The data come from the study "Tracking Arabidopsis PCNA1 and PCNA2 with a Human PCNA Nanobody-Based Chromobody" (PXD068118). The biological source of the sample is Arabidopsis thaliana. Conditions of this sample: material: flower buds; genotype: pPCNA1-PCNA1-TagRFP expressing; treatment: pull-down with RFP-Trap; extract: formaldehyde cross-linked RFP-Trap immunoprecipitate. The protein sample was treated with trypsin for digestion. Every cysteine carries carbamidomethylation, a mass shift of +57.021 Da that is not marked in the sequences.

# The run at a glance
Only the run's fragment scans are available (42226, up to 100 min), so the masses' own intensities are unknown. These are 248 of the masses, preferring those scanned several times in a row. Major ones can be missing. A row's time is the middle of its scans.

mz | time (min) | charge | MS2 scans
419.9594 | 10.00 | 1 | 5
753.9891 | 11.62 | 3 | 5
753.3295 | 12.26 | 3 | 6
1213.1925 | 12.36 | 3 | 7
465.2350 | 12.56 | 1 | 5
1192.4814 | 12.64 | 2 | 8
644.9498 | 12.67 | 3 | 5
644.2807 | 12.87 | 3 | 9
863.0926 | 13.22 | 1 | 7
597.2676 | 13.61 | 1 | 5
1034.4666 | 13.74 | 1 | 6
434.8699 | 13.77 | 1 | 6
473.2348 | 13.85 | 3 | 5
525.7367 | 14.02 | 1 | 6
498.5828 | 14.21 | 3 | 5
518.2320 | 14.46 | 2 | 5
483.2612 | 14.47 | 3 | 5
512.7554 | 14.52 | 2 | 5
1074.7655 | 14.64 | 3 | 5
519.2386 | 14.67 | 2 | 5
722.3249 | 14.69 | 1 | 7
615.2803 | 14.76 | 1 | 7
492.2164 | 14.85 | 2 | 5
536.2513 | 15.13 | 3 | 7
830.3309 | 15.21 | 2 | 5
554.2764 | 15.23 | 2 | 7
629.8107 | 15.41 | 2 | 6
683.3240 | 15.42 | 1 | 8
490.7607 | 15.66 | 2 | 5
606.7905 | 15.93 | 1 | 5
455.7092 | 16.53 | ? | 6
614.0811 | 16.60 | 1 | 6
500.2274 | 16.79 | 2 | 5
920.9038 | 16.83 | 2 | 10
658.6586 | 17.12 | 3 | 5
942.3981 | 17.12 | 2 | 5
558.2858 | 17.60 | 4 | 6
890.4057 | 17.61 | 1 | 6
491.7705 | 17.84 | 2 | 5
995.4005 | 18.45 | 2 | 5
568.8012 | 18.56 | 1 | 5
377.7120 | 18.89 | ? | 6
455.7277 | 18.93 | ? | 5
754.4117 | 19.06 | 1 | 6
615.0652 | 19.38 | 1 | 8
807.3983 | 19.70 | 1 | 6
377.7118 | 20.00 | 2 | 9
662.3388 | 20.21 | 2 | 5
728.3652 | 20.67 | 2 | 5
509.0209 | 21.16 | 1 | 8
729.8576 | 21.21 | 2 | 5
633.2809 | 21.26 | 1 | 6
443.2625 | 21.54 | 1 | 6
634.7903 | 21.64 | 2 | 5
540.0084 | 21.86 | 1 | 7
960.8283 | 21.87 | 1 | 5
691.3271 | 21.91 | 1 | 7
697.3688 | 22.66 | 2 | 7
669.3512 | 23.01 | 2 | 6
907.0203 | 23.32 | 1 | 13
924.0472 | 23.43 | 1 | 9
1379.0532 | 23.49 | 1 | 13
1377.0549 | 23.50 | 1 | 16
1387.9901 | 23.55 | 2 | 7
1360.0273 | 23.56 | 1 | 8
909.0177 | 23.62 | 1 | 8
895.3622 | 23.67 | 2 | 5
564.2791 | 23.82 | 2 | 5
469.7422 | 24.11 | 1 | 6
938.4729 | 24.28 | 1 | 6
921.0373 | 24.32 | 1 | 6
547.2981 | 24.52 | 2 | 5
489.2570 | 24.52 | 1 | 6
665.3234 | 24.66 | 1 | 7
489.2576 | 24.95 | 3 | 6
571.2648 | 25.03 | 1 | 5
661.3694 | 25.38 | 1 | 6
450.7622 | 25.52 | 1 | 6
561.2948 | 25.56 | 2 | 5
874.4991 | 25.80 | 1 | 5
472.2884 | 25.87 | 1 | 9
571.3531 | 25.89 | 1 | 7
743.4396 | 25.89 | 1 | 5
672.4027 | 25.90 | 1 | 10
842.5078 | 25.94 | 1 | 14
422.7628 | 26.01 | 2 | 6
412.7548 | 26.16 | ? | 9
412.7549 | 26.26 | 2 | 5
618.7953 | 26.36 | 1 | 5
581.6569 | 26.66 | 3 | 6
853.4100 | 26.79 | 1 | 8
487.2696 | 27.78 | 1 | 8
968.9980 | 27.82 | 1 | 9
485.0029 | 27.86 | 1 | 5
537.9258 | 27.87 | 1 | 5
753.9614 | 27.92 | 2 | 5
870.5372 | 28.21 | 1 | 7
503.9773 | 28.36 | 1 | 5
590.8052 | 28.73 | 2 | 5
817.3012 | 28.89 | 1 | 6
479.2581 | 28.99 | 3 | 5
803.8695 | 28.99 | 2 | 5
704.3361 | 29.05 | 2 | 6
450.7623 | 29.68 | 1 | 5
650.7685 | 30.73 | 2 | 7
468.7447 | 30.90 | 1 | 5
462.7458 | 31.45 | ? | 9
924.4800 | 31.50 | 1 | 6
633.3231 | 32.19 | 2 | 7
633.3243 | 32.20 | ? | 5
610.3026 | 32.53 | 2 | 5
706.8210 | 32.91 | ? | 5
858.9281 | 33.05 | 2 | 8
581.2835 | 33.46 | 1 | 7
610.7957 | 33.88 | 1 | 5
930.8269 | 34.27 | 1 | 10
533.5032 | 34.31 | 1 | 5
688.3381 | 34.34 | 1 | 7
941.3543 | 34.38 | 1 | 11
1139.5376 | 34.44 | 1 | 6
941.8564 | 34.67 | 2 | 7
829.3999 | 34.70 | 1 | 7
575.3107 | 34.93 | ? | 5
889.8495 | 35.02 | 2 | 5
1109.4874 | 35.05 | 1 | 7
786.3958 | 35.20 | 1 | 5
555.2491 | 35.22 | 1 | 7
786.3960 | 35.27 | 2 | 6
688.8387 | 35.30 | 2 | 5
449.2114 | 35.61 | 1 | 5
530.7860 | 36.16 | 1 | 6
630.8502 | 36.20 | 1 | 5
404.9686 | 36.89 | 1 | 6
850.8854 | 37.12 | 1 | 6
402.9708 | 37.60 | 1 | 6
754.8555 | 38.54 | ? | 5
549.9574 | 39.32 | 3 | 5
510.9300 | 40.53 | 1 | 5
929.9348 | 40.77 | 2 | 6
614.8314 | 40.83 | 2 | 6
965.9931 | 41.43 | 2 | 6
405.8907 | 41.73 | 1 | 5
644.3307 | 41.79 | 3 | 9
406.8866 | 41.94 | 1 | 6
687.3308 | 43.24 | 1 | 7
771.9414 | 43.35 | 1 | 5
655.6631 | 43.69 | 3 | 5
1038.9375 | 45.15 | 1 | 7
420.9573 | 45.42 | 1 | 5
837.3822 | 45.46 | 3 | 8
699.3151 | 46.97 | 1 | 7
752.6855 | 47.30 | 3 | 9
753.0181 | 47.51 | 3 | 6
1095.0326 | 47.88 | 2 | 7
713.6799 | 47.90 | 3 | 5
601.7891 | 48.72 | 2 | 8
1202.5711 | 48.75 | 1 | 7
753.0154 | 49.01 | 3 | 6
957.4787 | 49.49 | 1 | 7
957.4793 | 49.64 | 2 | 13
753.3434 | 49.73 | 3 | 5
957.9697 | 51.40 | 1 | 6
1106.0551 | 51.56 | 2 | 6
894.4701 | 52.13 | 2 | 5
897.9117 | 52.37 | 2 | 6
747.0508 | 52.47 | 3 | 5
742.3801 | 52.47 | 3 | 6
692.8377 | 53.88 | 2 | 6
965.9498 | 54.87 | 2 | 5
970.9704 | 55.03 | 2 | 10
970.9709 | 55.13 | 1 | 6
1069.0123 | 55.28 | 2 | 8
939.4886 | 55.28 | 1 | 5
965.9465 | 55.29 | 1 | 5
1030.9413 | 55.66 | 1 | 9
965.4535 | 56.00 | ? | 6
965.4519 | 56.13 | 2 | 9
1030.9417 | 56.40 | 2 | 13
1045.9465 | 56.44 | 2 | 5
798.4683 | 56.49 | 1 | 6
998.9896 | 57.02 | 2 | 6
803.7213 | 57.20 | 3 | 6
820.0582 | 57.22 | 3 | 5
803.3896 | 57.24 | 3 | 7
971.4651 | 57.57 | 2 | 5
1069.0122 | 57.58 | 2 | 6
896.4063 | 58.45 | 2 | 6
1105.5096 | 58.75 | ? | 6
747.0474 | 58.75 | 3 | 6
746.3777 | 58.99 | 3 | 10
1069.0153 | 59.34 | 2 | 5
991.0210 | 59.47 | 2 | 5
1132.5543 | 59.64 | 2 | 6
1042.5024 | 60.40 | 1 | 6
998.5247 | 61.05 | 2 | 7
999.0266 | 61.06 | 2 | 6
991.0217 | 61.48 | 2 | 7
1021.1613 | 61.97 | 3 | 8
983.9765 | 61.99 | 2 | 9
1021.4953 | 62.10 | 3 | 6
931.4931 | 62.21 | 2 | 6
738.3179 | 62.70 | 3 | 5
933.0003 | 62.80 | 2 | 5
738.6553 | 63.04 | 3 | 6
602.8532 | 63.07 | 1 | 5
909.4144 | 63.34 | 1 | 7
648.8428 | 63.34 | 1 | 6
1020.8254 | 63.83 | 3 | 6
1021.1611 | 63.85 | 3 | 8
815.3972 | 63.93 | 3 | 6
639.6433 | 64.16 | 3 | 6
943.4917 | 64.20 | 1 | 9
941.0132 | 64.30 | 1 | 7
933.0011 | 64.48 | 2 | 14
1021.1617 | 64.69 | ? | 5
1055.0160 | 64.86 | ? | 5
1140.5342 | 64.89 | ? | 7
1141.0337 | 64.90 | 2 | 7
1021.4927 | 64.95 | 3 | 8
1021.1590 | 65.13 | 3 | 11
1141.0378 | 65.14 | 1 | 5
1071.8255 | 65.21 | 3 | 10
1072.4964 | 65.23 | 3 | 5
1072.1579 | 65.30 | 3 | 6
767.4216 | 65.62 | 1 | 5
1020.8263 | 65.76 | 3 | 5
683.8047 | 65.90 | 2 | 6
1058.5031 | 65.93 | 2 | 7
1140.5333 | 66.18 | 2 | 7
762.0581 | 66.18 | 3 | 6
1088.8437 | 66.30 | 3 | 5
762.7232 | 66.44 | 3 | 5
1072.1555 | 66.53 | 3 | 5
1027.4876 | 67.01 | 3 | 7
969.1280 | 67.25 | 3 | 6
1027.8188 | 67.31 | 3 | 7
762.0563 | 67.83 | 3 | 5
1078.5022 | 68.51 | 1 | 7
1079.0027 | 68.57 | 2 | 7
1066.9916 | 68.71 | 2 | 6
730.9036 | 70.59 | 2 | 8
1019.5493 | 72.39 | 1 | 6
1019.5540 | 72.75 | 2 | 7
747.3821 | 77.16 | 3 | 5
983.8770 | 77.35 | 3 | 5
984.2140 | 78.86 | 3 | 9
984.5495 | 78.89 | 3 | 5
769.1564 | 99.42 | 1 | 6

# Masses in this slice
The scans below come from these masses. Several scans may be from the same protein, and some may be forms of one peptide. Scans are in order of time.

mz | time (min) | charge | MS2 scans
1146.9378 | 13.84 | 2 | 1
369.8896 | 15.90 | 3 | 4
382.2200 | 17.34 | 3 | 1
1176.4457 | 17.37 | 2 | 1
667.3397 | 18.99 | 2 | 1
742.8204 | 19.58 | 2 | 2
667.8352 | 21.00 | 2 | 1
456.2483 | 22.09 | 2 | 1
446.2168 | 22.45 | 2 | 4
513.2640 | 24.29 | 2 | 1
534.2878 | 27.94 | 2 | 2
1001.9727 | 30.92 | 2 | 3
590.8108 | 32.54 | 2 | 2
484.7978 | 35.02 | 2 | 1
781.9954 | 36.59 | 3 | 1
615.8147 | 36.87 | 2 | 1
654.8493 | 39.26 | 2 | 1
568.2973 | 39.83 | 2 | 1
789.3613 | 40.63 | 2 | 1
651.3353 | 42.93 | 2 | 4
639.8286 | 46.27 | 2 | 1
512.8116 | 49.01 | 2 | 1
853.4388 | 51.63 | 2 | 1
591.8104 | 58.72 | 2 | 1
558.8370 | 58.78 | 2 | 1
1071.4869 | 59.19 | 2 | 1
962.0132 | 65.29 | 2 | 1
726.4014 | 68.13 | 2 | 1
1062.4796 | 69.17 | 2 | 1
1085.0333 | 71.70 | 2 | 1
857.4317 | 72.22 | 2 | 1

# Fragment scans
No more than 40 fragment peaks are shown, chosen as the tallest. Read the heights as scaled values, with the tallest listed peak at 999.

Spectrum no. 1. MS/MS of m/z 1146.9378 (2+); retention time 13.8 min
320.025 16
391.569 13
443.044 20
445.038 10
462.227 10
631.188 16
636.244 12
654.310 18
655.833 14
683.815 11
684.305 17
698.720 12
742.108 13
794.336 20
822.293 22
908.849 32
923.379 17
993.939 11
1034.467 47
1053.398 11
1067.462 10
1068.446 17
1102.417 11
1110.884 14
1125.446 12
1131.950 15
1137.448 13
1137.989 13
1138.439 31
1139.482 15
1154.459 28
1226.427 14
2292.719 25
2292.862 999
Annotated peaks: 462.23 y6, 794.34 y10, 923.38 y11, 1067.46 y13, 1154.46 y14, 908.85 y20²⁺, 822.29 b9, 1226.43 b13, 1137.45 y14-NH3, 1138.44 parent-NH3²⁺, 2292.86 parent
Call: GMSGGSESEEGMSGSEGGMSGGGGSK [high]
From: Tapetal oleosin GRP-17 (GRP17, Q9LY09)

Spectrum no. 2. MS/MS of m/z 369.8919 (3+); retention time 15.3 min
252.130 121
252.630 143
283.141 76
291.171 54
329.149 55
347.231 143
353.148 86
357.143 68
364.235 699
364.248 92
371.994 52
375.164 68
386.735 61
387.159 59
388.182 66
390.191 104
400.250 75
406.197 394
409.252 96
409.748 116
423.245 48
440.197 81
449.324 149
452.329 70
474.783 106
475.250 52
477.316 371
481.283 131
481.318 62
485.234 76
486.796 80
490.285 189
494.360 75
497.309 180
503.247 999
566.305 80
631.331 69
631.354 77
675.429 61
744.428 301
Annotated peaks: 291.17 y3, 406.20 y4, 503.25 y5, 252.13 y5²⁺, 631.33 y6, 744.43 y7, 364.24 b3, 477.32 b4, 409.25 b7²⁺, 481.28 b9²⁺, 388.18 y4-H2O, 485.23 y5-H2O, 400.25 b7-H2O²⁺, 449.32 a4, 357.14 int. PN[Deamidated]GS
Call: HLILKPN[Deamidated]GSK [high]
From: Vegetative storage protein 1 (VSP1, O49195)

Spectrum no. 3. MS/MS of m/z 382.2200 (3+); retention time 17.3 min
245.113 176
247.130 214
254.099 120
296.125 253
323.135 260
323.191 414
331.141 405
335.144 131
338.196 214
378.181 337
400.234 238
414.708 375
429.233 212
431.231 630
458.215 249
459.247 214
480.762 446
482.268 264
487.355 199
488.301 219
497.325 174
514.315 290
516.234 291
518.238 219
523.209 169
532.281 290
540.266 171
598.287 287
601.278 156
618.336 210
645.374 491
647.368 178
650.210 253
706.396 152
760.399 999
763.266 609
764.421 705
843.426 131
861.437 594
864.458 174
Annotated peaks: 532.28 y4, 645.37 y5, 323.19 y5²⁺, 760.40 y6, 861.44 y7, 431.23 y7²⁺, 480.76 y8²⁺, 400.23 y3-NH3, 843.43 y7-H2O, 482.27 b5-H2O
Call: AIVTDLN[Deamidated]NKR [moderate]; AIVTDLNN[Deamidated]KR [very low]
The fragments leave the site open.
From: Large ribosomal subunit protein uL4c (RPL4, O50061)

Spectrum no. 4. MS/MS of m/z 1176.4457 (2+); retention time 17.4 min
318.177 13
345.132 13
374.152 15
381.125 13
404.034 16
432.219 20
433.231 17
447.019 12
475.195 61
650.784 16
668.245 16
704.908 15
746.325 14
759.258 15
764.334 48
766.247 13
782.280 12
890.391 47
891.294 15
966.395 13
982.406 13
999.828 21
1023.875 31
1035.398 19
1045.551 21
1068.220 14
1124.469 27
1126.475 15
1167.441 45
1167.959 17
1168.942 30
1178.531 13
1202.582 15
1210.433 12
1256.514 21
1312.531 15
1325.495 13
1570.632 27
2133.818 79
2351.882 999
Annotated peaks: 318.18 y4, 432.22 y6, 764.33 y10, 1124.47 y14, 1312.53 y16, 1570.63 y18, 1023.88 y24²⁺, 2133.82 y25, 782.28 b9, 746.33 y10-H2O, 1210.43 b13-H2O, 1167.44 parent-H2O²⁺, 2351.88 parent
Call: SMSGGMSGSEEGMSGSEGGMSGGGGGK [high]
From: Tapetal oleosin GRP-17 (GRP17, Q9LY09)

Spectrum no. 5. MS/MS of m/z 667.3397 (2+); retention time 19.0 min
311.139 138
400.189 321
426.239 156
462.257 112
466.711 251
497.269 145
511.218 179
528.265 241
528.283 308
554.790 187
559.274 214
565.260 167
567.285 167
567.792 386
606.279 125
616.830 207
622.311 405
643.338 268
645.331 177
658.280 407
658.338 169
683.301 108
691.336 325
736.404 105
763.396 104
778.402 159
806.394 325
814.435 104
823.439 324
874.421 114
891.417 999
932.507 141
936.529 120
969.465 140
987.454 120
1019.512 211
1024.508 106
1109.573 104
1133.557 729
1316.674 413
Annotated peaks: 528.28 y4, 691.34 y5, 891.42 y7, 1019.51 y8, 1133.56 y9, 567.29 y9²⁺, 616.83 y10²⁺, 643.34 b6, 806.39 b7, 426.24 b4-NH3, 778.40 a7, 658.34 parent-H2O²⁺, 311.14 int. YF, 511.22 int. EAYF
Call: TVNKEAYFYAK [very high]
From: Vegetative storage protein 1 (VSP1, O49195)

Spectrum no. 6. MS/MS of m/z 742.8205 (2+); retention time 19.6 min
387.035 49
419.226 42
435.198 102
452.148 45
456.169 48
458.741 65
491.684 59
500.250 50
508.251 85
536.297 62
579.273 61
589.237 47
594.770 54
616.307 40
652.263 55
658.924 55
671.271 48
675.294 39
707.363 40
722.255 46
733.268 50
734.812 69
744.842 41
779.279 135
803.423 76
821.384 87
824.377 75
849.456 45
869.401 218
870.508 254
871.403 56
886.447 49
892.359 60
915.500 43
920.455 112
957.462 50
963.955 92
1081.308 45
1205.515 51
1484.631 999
Annotated peaks: 435.20 y4, 821.38 y8, 920.46 y9, 779.28 b7, 892.36 b8, 594.77 y12-H2O²⁺, 1484.63 parent
Call: YN[Deamidated]GN[Deamidated]NVDLGTACGK [very low]; YN[Deamidated]GNN[Deamidated]VDLGTACGK [very low]
The fragments leave the site open.
From: Large ribosomal subunit protein eL30x (RPL30C, Q9LSA3) (or a close relative), if the peptide is right

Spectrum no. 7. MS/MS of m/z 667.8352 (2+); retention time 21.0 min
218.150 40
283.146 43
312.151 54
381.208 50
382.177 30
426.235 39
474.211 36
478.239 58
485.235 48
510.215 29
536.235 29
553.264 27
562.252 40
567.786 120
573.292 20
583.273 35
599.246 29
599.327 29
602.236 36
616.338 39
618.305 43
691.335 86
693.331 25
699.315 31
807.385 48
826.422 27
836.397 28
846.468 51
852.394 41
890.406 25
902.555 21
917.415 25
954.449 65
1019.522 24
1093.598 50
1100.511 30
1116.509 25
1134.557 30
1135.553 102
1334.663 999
Compared with scan 5, this peptide measures about 0.99 Da heavier. Shared peaks include that scan's y5 and y8. Shifted by that mass, divided by the ion's charge: scan 5's b7 to 807.39, y9 to 1134.56, y9²⁺ to 567.79.
Annotated peaks: 218.15 y2, 381.21 y3, 691.34 y5, 1019.52 y8, 1134.56 y9, 567.79 y9²⁺, 573.29 b5, 807.39 b7, 954.45 b8, 426.24 b4-H2O, 1100.51 b9-NH3, 1334.66 parent, 382.18 int. AYF
Call: TVN[Deamidated]KEAYFYAK [very high]
From: Vegetative storage protein 1 (VSP1, O49195)

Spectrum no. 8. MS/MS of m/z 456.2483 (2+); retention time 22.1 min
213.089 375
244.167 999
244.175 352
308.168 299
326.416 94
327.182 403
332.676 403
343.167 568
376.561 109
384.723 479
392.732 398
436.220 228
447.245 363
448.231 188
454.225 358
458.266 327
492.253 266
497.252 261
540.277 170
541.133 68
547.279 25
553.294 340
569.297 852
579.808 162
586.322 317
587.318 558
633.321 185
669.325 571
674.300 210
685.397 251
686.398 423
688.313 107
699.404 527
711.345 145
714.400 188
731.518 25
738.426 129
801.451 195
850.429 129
Annotated peaks: 244.17 y2, 458.27 y4, 586.32 y5, 699.40 y6, 213.09 b2, 454.23 b4, 553.29 b5, 569.30 y5-NH3, 738.43 y7-H2O, 436.22 b4-H2O, 447.25 parent-H2O²⁺
Call: [Delta:H(2)C(2)]-EGLQVDPK [high]
From: Adenosylhomocysteinase 1 (SAHH1, O23255)

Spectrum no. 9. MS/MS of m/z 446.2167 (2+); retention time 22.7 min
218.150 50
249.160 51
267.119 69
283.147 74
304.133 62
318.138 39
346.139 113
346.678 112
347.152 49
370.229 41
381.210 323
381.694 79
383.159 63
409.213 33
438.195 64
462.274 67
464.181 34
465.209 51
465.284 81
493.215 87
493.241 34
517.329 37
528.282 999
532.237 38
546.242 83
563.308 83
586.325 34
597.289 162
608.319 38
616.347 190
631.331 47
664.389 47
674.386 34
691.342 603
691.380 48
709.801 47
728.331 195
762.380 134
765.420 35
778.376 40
Against scan 7, this peptide measures about 443.24 Da lighter. The peaks in common include scan 7's y2, y3 and y5.
Annotated peaks: 218.15 y2, 381.21 y3, 528.28 y4, 691.34 y5, 762.38 y6, 381.69 y6²⁺, 346.14 b3-H2O, 493.22 b4-H2O
Call: EAYFYAK [very high]
From: Vegetative storage protein 1 (VSP1, O49195) (or a close relative)

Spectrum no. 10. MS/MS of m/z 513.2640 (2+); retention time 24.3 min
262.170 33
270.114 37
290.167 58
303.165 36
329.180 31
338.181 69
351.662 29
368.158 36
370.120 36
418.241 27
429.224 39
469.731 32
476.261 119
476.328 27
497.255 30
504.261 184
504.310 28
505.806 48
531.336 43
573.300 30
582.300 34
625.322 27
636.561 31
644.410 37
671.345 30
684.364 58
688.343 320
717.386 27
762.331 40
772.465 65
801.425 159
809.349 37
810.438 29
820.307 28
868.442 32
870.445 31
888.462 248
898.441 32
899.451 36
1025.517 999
Annotated peaks: 476.26 y4, 688.34 y6, 801.43 y7, 888.46 y8, 338.18 b3, 870.45 y8-H2O, 504.26 parent-H2O²⁺, 1025.52 parent
Call: HSLPDGLMR [moderate]
From: Adenosylhomocysteinase 1 (SAHH1, O23255) (or a close relative), if the peptide is right

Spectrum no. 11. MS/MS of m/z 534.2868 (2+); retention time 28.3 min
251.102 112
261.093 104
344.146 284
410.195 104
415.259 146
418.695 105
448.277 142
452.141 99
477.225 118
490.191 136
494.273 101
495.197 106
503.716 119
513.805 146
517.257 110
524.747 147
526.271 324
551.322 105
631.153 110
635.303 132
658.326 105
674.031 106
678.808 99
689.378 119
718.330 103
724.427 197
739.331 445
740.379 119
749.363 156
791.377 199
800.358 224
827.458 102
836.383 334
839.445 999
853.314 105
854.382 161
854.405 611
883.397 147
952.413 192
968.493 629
Annotated peaks: 448.28 y4, 724.43 y6, 839.45 y7, 968.49 y8, 344.15 b3, 415.26 int. LITS
Call: VEDYLITSK [very high]
From: Vegetative storage protein 1 (VSP1, O49195) (or a close relative)

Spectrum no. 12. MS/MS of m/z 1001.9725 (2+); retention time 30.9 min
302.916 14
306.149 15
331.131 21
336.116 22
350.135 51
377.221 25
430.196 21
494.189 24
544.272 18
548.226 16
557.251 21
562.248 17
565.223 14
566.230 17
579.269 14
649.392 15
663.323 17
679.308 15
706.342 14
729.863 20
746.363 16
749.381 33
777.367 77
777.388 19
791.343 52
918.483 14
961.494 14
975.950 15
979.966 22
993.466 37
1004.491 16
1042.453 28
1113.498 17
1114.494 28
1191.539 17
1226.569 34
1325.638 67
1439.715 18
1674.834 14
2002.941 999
Annotated peaks: 377.22 y3, 579.27 y5, 791.34 y7, 1042.45 y9, 1113.50 y10, 557.25 y10²⁺, 1226.57 y11, 1325.64 y12, 663.32 y12²⁺, 331.13 b4, 494.19 b5, 565.22 b6, 777.39 b8, 961.49 b10, 562.25 y5-NH3, 749.38 a8, 993.47 parent-NH3²⁺, 2002.94 parent, 336.12 int. GDY, 350.14 int. DYA
Call: ASGDYAIVIAHNPDSDTTR [very high]
From: Large ribosomal subunit protein uL2z (RPL8A, P46286)

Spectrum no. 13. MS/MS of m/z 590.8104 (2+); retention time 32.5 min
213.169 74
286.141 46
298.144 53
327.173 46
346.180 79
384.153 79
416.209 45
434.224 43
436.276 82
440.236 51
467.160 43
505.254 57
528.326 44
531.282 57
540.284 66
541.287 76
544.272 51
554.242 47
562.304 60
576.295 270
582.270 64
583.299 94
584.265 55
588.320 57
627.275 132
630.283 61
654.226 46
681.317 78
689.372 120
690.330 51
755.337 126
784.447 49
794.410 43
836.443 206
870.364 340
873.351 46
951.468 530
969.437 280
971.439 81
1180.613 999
Annotated peaks: 434.22 y3, 505.25 y4, 576.30 y5, 689.37 y6, 836.44 y7, 951.47 y8, 540.28 y9²⁺, 416.21 y3-H2O, 531.28 y9-H2O²⁺, 1180.61 parent
Call: TKDFLAAMQR [very high]
From: Large ribosomal subunit protein uL4c (RPL4, O50061)

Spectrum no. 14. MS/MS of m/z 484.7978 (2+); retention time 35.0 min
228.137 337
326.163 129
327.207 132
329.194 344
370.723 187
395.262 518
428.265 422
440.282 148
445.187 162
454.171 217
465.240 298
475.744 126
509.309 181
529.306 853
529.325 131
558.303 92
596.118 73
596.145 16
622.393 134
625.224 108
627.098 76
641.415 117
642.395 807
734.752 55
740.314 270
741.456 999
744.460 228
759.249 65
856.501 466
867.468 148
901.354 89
Annotated peaks: 529.31 y4, 642.40 y5, 741.46 y6, 228.14 b3, 327.21 b4, 440.28 b5
Call: GGLVLEPKR [low]
From: DNA polymerase alpha catalytic subunit (POLA, Q9FHA3), if the peptide is right

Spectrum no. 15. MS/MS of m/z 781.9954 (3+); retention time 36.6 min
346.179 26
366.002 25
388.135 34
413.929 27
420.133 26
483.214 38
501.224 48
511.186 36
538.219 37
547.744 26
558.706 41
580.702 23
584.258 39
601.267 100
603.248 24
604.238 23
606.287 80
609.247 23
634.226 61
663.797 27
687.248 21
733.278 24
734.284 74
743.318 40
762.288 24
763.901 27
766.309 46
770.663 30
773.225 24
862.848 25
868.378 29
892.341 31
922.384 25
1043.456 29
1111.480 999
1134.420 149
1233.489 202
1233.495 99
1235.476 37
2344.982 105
Annotated peaks: 606.29 y5, 766.31 y6, 1111.48 y9, 922.38 y15²⁺, 1043.46 y17²⁺, 388.14 b3, 501.22 b4, 762.29 b6, 1134.42 b9, 1233.50 b10, 862.85 y14-H2O²⁺, 483.21 b4-H2O, 584.26 b5-H2O, 346.18 int. PFT
Call: EEEITCEENVPFTCSQTDR [high]
From: Myrosinase 2 (TGG2, Q9C5C2)

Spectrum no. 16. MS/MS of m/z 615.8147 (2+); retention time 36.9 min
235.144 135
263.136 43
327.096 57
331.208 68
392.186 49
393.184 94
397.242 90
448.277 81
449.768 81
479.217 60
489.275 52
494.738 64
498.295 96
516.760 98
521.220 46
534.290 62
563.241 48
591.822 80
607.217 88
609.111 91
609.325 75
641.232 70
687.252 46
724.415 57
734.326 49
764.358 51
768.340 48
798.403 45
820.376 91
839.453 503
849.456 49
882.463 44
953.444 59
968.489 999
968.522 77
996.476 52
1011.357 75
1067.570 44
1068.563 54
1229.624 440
Relative to scan 11, this peptide measures about 163.06 Da heavier. Shared peaks include scan 11's y4, y6, y7 and y8.
Annotated peaks: 448.28 y4, 724.42 y6, 839.45 y7, 968.49 y8, 1067.57 y9, 534.29 y9²⁺, 263.14 b2, 392.19 b3, 235.14 a2
Call: YVEDYLITSK [very high]
From: Vegetative storage protein 1 (VSP1, O49195) (or a close relative)

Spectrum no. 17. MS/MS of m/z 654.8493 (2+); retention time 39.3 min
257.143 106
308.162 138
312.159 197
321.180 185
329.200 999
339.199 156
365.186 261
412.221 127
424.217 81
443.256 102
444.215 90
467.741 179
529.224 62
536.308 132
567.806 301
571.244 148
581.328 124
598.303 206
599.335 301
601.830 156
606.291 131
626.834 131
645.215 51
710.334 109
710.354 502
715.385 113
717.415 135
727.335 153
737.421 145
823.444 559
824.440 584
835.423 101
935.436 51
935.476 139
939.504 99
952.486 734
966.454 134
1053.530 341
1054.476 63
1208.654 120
Annotated peaks: 444.22 y4, 710.35 y6, 823.44 y7, 412.22 y7²⁺, 952.49 y8, 1053.53 y9, 599.34 b6, 312.16 y3-NH3, 935.44 y8-NH3, 467.74 y8-H2O²⁺, 567.81 y10-H2O²⁺, 339.20 b4-H2O, 581.33 b6-H2O, 824.44 y7 iso1
Call: GVVTEIIH[Oxidation]DPGR [very low]
From: Large ribosomal subunit protein uL2z (RPL8A, P46286) (or a close relative), if the peptide is right

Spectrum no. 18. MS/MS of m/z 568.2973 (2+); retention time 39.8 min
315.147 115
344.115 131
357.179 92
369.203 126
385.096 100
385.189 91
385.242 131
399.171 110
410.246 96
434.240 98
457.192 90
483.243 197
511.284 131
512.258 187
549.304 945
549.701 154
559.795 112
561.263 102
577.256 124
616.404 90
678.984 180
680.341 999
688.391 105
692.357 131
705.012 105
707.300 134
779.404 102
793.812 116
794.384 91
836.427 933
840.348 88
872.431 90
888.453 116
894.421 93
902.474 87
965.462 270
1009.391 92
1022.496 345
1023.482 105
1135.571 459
Annotated peaks: 549.30 y5, 680.34 y6, 779.40 y7, 836.43 y8, 965.46 y9, 483.24 y9²⁺, 1022.50 y10, 357.18 b4, 434.24 y4-H2O, 1135.57 parent, 385.19 int. GVMP
Call: LGEGVMPASFK [very high]
From: Alkaline/neutral invertase CINV1 (CINV1, Q9LQF2) (or a close relative)

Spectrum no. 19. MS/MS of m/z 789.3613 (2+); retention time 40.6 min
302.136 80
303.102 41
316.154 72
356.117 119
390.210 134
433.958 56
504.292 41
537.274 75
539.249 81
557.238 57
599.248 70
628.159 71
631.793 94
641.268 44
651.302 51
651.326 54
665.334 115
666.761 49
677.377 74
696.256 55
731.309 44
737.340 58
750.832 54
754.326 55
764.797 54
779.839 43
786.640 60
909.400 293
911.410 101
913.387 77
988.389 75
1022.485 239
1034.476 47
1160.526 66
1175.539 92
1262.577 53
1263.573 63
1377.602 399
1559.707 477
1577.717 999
Annotated peaks: 390.21 y4, 537.27 y5, 665.33 y6, 909.40 y8, 1022.49 y9, 1175.54 y10, 1262.58 y11, 631.79 y11²⁺, 1377.60 y12, 316.15 b3, 913.39 b8, 737.34 y13-NH3²⁺, 651.30 b6-H2O, 1577.72 parent, 356.12 int. DSH[Oxidation], 1263.57 y11 iso1
Call: SLDSH[Oxidation]IEDQFASGR [high]
From: Small ribosomal subunit protein eS8z (RPS8A, Q93VG5)

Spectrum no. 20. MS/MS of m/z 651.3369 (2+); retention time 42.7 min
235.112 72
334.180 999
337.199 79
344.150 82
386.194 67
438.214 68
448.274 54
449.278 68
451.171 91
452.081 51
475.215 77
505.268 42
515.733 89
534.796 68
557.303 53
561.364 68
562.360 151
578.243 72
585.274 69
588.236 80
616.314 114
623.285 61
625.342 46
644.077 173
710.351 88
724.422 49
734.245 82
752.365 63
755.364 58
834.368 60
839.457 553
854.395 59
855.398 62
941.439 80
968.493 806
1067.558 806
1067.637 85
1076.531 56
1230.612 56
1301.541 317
Compared with scan 16, this peptide measures about 71.04 Da heavier. Shared peaks include that scan's y4, y6, y7, y8 and y9. Moved by the same mass: that scan's b2 to 334.18 (b3 here).
Annotated peaks: 448.27 y4, 561.36 y5, 724.42 y6, 839.46 y7, 968.49 y8, 1067.56 y9, 1230.61 y10, 235.11 b2, 334.18 b3, 578.24 b5, 854.40 b7, 505.27 int. DYLI, 855.40 b7 iso1
Call: AYVEDYLITSK [very high]
From: Vegetative storage protein 1 (VSP1, O49195)

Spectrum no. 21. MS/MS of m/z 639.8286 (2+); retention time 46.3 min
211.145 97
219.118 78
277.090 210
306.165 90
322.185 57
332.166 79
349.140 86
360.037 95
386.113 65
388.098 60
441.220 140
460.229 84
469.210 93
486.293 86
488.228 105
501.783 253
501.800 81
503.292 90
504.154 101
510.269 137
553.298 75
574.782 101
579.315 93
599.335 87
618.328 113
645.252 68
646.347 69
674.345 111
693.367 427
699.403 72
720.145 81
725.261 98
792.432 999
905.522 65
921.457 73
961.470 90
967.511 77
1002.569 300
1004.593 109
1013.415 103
Annotated peaks: 322.19 y2, 579.32 y5, 693.37 y7, 792.43 y8, 905.52 y9, 1002.57 y10, 501.78 y10²⁺, 277.09 b2, 618.33 y6-H2O, 469.21 b4-H2O, 211.15 int. PI
Call: EM[Oxidation]PIVGGSGLFR [very high]
From: Dirigent protein 20 (DIR20, Q9C891)

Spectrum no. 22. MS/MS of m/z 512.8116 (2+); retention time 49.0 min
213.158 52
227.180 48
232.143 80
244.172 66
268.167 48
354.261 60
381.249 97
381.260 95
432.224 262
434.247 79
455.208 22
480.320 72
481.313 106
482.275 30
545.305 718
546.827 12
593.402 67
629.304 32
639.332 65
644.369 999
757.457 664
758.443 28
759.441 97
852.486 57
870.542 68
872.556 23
Annotated peaks: 232.14 y2, 432.22 y4, 545.31 y5, 644.37 y6, 757.46 y7, 870.54 y8, 268.17 b3, 381.25 b4, 480.32 b5, 593.40 b6, 213.16 int. IV
Call: [Delta:H(2)C(2)]-AGIIVLAEGR [moderate]
From: Adenosylhomocysteinase 1 (SAHH1, O23255), if the peptide is right

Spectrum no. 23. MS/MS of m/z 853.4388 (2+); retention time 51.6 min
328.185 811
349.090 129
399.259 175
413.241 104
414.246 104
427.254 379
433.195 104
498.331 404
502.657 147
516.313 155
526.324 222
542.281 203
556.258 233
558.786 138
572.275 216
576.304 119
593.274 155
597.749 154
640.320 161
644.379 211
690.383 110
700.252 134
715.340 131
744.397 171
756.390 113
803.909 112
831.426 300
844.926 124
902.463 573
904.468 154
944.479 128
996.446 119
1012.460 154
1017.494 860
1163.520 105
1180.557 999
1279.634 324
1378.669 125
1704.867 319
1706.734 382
Annotated peaks: 516.31 y4, 744.40 y6, 831.43 y7, 902.46 y8, 1017.49 y9, 1180.56 y10, 1279.63 y11, 640.32 y11²⁺, 1378.67 y12, 803.91 y14²⁺, 328.19 b3, 427.25 b4, 526.32 b5, 1163.52 y10-NH3, 944.48 b9-H2O, 399.26 a4, 498.33 a5, 844.93 parent-NH3²⁺
Call: VLDVVYN[Deamidated]ASNNELVR [very high]
From: Small ribosomal subunit protein eS8z (RPS8A, Q93VG5)

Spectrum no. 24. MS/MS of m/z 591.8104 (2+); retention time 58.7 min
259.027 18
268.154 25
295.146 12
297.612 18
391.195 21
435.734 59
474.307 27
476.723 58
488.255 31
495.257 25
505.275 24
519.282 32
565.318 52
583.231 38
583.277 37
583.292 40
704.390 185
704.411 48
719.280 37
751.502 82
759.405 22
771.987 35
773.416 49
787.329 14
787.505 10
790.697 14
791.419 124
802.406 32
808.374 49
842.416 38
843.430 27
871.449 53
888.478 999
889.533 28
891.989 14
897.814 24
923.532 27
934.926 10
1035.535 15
Annotated peaks: 391.20 y3, 704.39 y6, 791.42 y7, 888.48 y8, 1035.54 y9, 295.15 b2, 773.42 y7-H2O, 871.45 y8-NH3, 435.73 y8-H2O²⁺, 583.29 parent-NH3²⁺
Call: FFPSLSLSER [very high]
From: Tapetal oleosin GRP-17 (GRP17, Q9LY09)

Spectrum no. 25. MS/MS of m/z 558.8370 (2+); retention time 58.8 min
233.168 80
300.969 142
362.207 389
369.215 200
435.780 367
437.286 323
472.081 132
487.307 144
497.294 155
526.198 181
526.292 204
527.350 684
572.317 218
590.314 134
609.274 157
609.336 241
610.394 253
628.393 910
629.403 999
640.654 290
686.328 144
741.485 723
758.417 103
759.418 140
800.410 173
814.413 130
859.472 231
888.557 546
Annotated peaks: 527.35 y5, 628.39 y6, 741.49 y7, 888.56 y8, 590.31 b5, 758.42 b7, 610.39 y6-H2O, 435.78 y8-H2O²⁺, 572.32 b5-H2O, 362.21 int. FLT
Call: EVFLTPAVLK [very high]
From: Protein mago nashi homolog (MAGO, O23676)

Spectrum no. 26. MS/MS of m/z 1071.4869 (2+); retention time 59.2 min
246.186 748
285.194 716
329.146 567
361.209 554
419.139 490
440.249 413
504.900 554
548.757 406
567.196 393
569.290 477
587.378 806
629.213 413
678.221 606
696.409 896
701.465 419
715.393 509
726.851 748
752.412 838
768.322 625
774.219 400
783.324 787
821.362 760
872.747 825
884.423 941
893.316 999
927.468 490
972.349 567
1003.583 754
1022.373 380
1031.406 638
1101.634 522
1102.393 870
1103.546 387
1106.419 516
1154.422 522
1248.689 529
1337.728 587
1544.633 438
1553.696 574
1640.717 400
Annotated peaks: 246.19 y2, 361.21 y3, 587.38 y5, 1248.69 y10, 678.22 b5, 1022.37 b8
Call: CEMEQQ[Deamidated]SQEYQILLDVK [very low]; CEMEQQSQEYQILLDVK via the M+1 peak [very low]; CEMEQQSQ[Deamidated]EYQILLDVK [very low]
From: Keratin, type I cytoskeletal 16 (KRT16, P08779, Homo sapiens) (or a close relative), a common contaminant, if the peptide is right

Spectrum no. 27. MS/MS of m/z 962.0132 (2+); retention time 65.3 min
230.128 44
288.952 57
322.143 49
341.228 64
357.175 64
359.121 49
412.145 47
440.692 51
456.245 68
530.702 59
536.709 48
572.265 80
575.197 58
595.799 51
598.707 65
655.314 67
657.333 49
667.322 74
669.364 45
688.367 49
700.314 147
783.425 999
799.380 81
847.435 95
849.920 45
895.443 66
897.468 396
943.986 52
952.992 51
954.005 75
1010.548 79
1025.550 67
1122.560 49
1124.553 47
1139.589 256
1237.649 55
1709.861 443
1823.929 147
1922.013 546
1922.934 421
Annotated peaks: 783.43 y7, 897.47 y8, 1010.55 y9, 1709.86 y15, 456.25 b4, 799.38 b7, 1025.55 b9, 1139.59 b10, 667.32 b6-NH3, 895.44 b8-NH3, 1122.56 b10-NH3, 952.99 parent-NH3²⁺, 1922.01 parent, 357.18 int. LQ[Deamidated]N, 359.12 int. Q[Deamidated]ND
Call: VLQ[Deamidated]NDIDLLNPPAELEK via the M+1 peak [low]
From: Small ribosomal subunit protein eS27z (RPS27A, O64650) (or a close relative), if the peptide is right

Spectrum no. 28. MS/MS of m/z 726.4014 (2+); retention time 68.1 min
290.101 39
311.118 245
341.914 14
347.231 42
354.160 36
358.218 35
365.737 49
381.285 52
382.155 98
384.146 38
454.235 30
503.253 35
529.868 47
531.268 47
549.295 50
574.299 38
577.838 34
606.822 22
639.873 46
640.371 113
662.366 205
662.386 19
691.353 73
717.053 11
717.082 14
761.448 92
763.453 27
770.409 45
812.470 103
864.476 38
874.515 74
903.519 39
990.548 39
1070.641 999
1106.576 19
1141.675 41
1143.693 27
Annotated peaks: 347.23 y3, 549.30 y5, 662.37 y6, 761.45 y7, 874.52 y8, 1070.64 y10, 1141.68 y11, 639.87 y12²⁺, 311.12 b2, 382.16 b3, 691.35 b6, 903.52 b8, 990.55 b9, 531.27 y5-H2O, 354.16 a3, 290.10 int. SDS
Call: [Acetyl]-MHAPVLVLSDSLK [very high]
From: T-complex protein 1 subunit gamma (CCT3, Q84WV1)

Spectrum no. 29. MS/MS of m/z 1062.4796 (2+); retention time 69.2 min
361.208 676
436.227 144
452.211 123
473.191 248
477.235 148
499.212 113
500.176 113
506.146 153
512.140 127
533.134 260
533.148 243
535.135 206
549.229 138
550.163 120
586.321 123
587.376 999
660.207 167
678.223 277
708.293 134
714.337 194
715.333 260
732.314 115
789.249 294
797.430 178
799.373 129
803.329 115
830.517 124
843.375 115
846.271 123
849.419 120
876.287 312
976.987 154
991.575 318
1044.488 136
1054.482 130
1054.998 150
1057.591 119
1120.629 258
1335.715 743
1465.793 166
Annotated peaks: 361.21 y3, 587.38 y5, 991.58 y8, 1120.63 y9, 1335.72 y11, 550.16 b4, 678.22 b5, 789.25 b6, 876.29 b7, 660.21 b5-H2O, 549.23 int. QEYQ
Call: CEMEQQ[Ammonia-loss]SQEYQILLDVK [moderate]
From: Keratin, type I cytoskeletal 16 (KRT16, P08779, Homo sapiens) (or a close relative), a common contaminant, if the peptide is right

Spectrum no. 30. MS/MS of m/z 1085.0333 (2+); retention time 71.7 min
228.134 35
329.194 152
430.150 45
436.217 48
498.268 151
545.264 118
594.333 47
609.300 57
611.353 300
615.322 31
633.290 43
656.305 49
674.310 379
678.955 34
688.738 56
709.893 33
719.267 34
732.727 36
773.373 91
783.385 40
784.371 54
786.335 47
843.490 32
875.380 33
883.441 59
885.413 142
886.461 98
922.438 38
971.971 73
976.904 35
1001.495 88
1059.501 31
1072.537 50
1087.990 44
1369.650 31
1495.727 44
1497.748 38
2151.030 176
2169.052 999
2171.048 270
Annotated peaks: 329.19 y3, 545.26 y5, 674.31 y6, 773.37 y7, 886.46 y8, 1001.50 y9, 1072.54 y10, 228.13 b2, 498.27 b5, 611.35 b6, 783.39 b8, 1495.73 b14, 656.31 y6-H2O, 1369.65 y12-NH3, 594.33 b6-NH3, 2169.05 parent
Call: NIVGNIGDQWADLVEDTPGR [very high]
From: Vegetative storage protein 1 (VSP1, O49195) (or a close relative)

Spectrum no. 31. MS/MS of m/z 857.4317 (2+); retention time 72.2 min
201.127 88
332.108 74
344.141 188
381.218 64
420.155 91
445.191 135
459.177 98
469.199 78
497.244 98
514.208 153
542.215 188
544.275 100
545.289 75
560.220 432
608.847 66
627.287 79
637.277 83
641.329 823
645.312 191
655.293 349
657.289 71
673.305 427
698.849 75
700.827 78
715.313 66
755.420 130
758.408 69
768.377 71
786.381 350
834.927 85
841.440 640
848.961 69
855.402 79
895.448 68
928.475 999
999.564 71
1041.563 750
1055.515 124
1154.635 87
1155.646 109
Annotated peaks: 381.22 y3, 544.28 y4, 641.33 y5, 841.44 y7, 928.48 y8, 1041.56 y9, 1154.64 y10, 344.14 b3, 459.18 b4, 560.22 b5, 673.31 b6, 786.38 b7, 542.22 b5-H2O, 655.29 b6-H2O, 768.38 b7-H2O, 855.40 b8-H2O, 1055.52 b10-H2O, 201.13 a2, 645.31 a6, 332.11 int. DDT, 445.19 int. LDDT, 1155.65 y10 iso1
Call: DLDDTLLSSIPYYAK [very high]
From: Vegetative storage protein 1 (VSP1, O49195) (or a close relative)

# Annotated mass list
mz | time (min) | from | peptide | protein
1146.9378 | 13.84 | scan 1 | GMSGGSESEEGMSGSEGGMSGGGGSK | GRP17
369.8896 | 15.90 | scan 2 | HLILKPN[Deamidated]GSK | VSP1
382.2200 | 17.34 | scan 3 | AIVTDLN[Deamidated]NKR (site uncertain) | RPL4
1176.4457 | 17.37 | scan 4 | SMSGGMSGSEEGMSGSEGGMSGGGGGK | GRP17
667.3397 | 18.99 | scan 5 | TVNKEAYFYAK | VSP1
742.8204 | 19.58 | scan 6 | YN[Deamidated]GN[Deamidated]NVDLGTACGK (only a guess) | RPL30C (or a close relative), if the peptide is right
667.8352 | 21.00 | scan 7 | TVN[Deamidated]KEAYFYAK | VSP1
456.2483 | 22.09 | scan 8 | [Delta:H(2)C(2)]-EGLQVDPK | SAHH1
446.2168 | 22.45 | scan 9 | EAYFYAK | VSP1 (or a close relative)
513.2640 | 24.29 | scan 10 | HSLPDGLMR (uncertain) | SAHH1 (or a close relative), if the peptide is right
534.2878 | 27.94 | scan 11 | VEDYLITSK | VSP1 (or a close relative)
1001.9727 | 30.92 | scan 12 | ASGDYAIVIAHNPDSDTTR | RPL8A
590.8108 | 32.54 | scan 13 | TKDFLAAMQR | RPL4
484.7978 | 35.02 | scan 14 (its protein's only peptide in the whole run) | GGLVLEPKR (only a guess) | POLA, if the peptide is right (rests on one peptide)
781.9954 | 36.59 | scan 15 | EEEITCEENVPFTCSQTDR | TGG2
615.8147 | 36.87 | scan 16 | YVEDYLITSK | VSP1 (or a close relative)
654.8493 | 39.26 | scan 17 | GVVTEIIH[Oxidation]DPGR (only a guess) | RPL8A (or a close relative), if the peptide is right
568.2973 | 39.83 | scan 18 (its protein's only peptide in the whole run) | LGEGVMPASFK | CINV1 (or a close relative) (rests on one peptide)
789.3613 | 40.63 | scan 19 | SLDSH[Oxidation]IEDQFASGR | RPS8A
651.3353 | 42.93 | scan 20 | AYVEDYLITSK | VSP1
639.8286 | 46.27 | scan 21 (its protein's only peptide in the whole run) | EM[Oxidation]PIVGGSGLFR | DIR20 (rests on one peptide)
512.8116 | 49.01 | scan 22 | [Delta:H(2)C(2)]-AGIIVLAEGR (uncertain) | SAHH1, if the peptide is right
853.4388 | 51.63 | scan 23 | VLDVVYN[Deamidated]ASNNELVR | RPS8A
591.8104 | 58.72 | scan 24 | FFPSLSLSER | GRP17
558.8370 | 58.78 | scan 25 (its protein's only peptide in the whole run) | EVFLTPAVLK | MAGO (rests on one peptide)
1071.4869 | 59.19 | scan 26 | CEMEQQ[Deamidated]SQEYQILLDVK (only a guess) | KRT16 of Homo sapiens (or a close relative), a contaminant, if the peptide is right
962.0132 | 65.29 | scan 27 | VLQ[Deamidated]NDIDLLNPPAELEK via the M+1 peak (only a guess) | RPS27A (or a close relative), if the peptide is right
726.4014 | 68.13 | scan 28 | [Acetyl]-MHAPVLVLSDSLK | CCT3
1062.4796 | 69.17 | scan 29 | CEMEQQ[Ammonia-loss]SQEYQILLDVK (uncertain) | KRT16 of Homo sapiens (or a close relative), a contaminant, if the peptide is right
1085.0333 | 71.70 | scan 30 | NIVGNIGDQWADLVEDTPGR | VSP1 (or a close relative)
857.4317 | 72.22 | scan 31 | DLDDTLLSSIPYYAK | VSP1 (or a close relative)

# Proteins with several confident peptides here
- Scans 1, 4 and 24: 3 peptides of Tapetal oleosin GRP-17 (GRP17, Q9LY09). These scans cover residues 36-45, 259-284 and 344-370 of its 543 residues.
- Scans 2, 5, 7, 9, 11, 16, 20, 30 and 31: 8 peptides of Vegetative storage protein 1 (VSP1, O49195). These scans cover residues 81-91, 99-109, 124-138, 209-218 and 238-257 of its 270 residues. 5 of the peptides could also come from a close relative.
- Scans 3 and 13: 2 peptides of Large ribosomal subunit protein uL4c (RPL4, O50061). These scans cover residues 86-95 and 189-198 of its 282 residues.
- Scans 19 and 23: 2 peptides of Small ribosomal subunit protein eS8z (RPS8A, Q93VG5). These scans cover residues 79-93 and 168-181 of its 222 residues.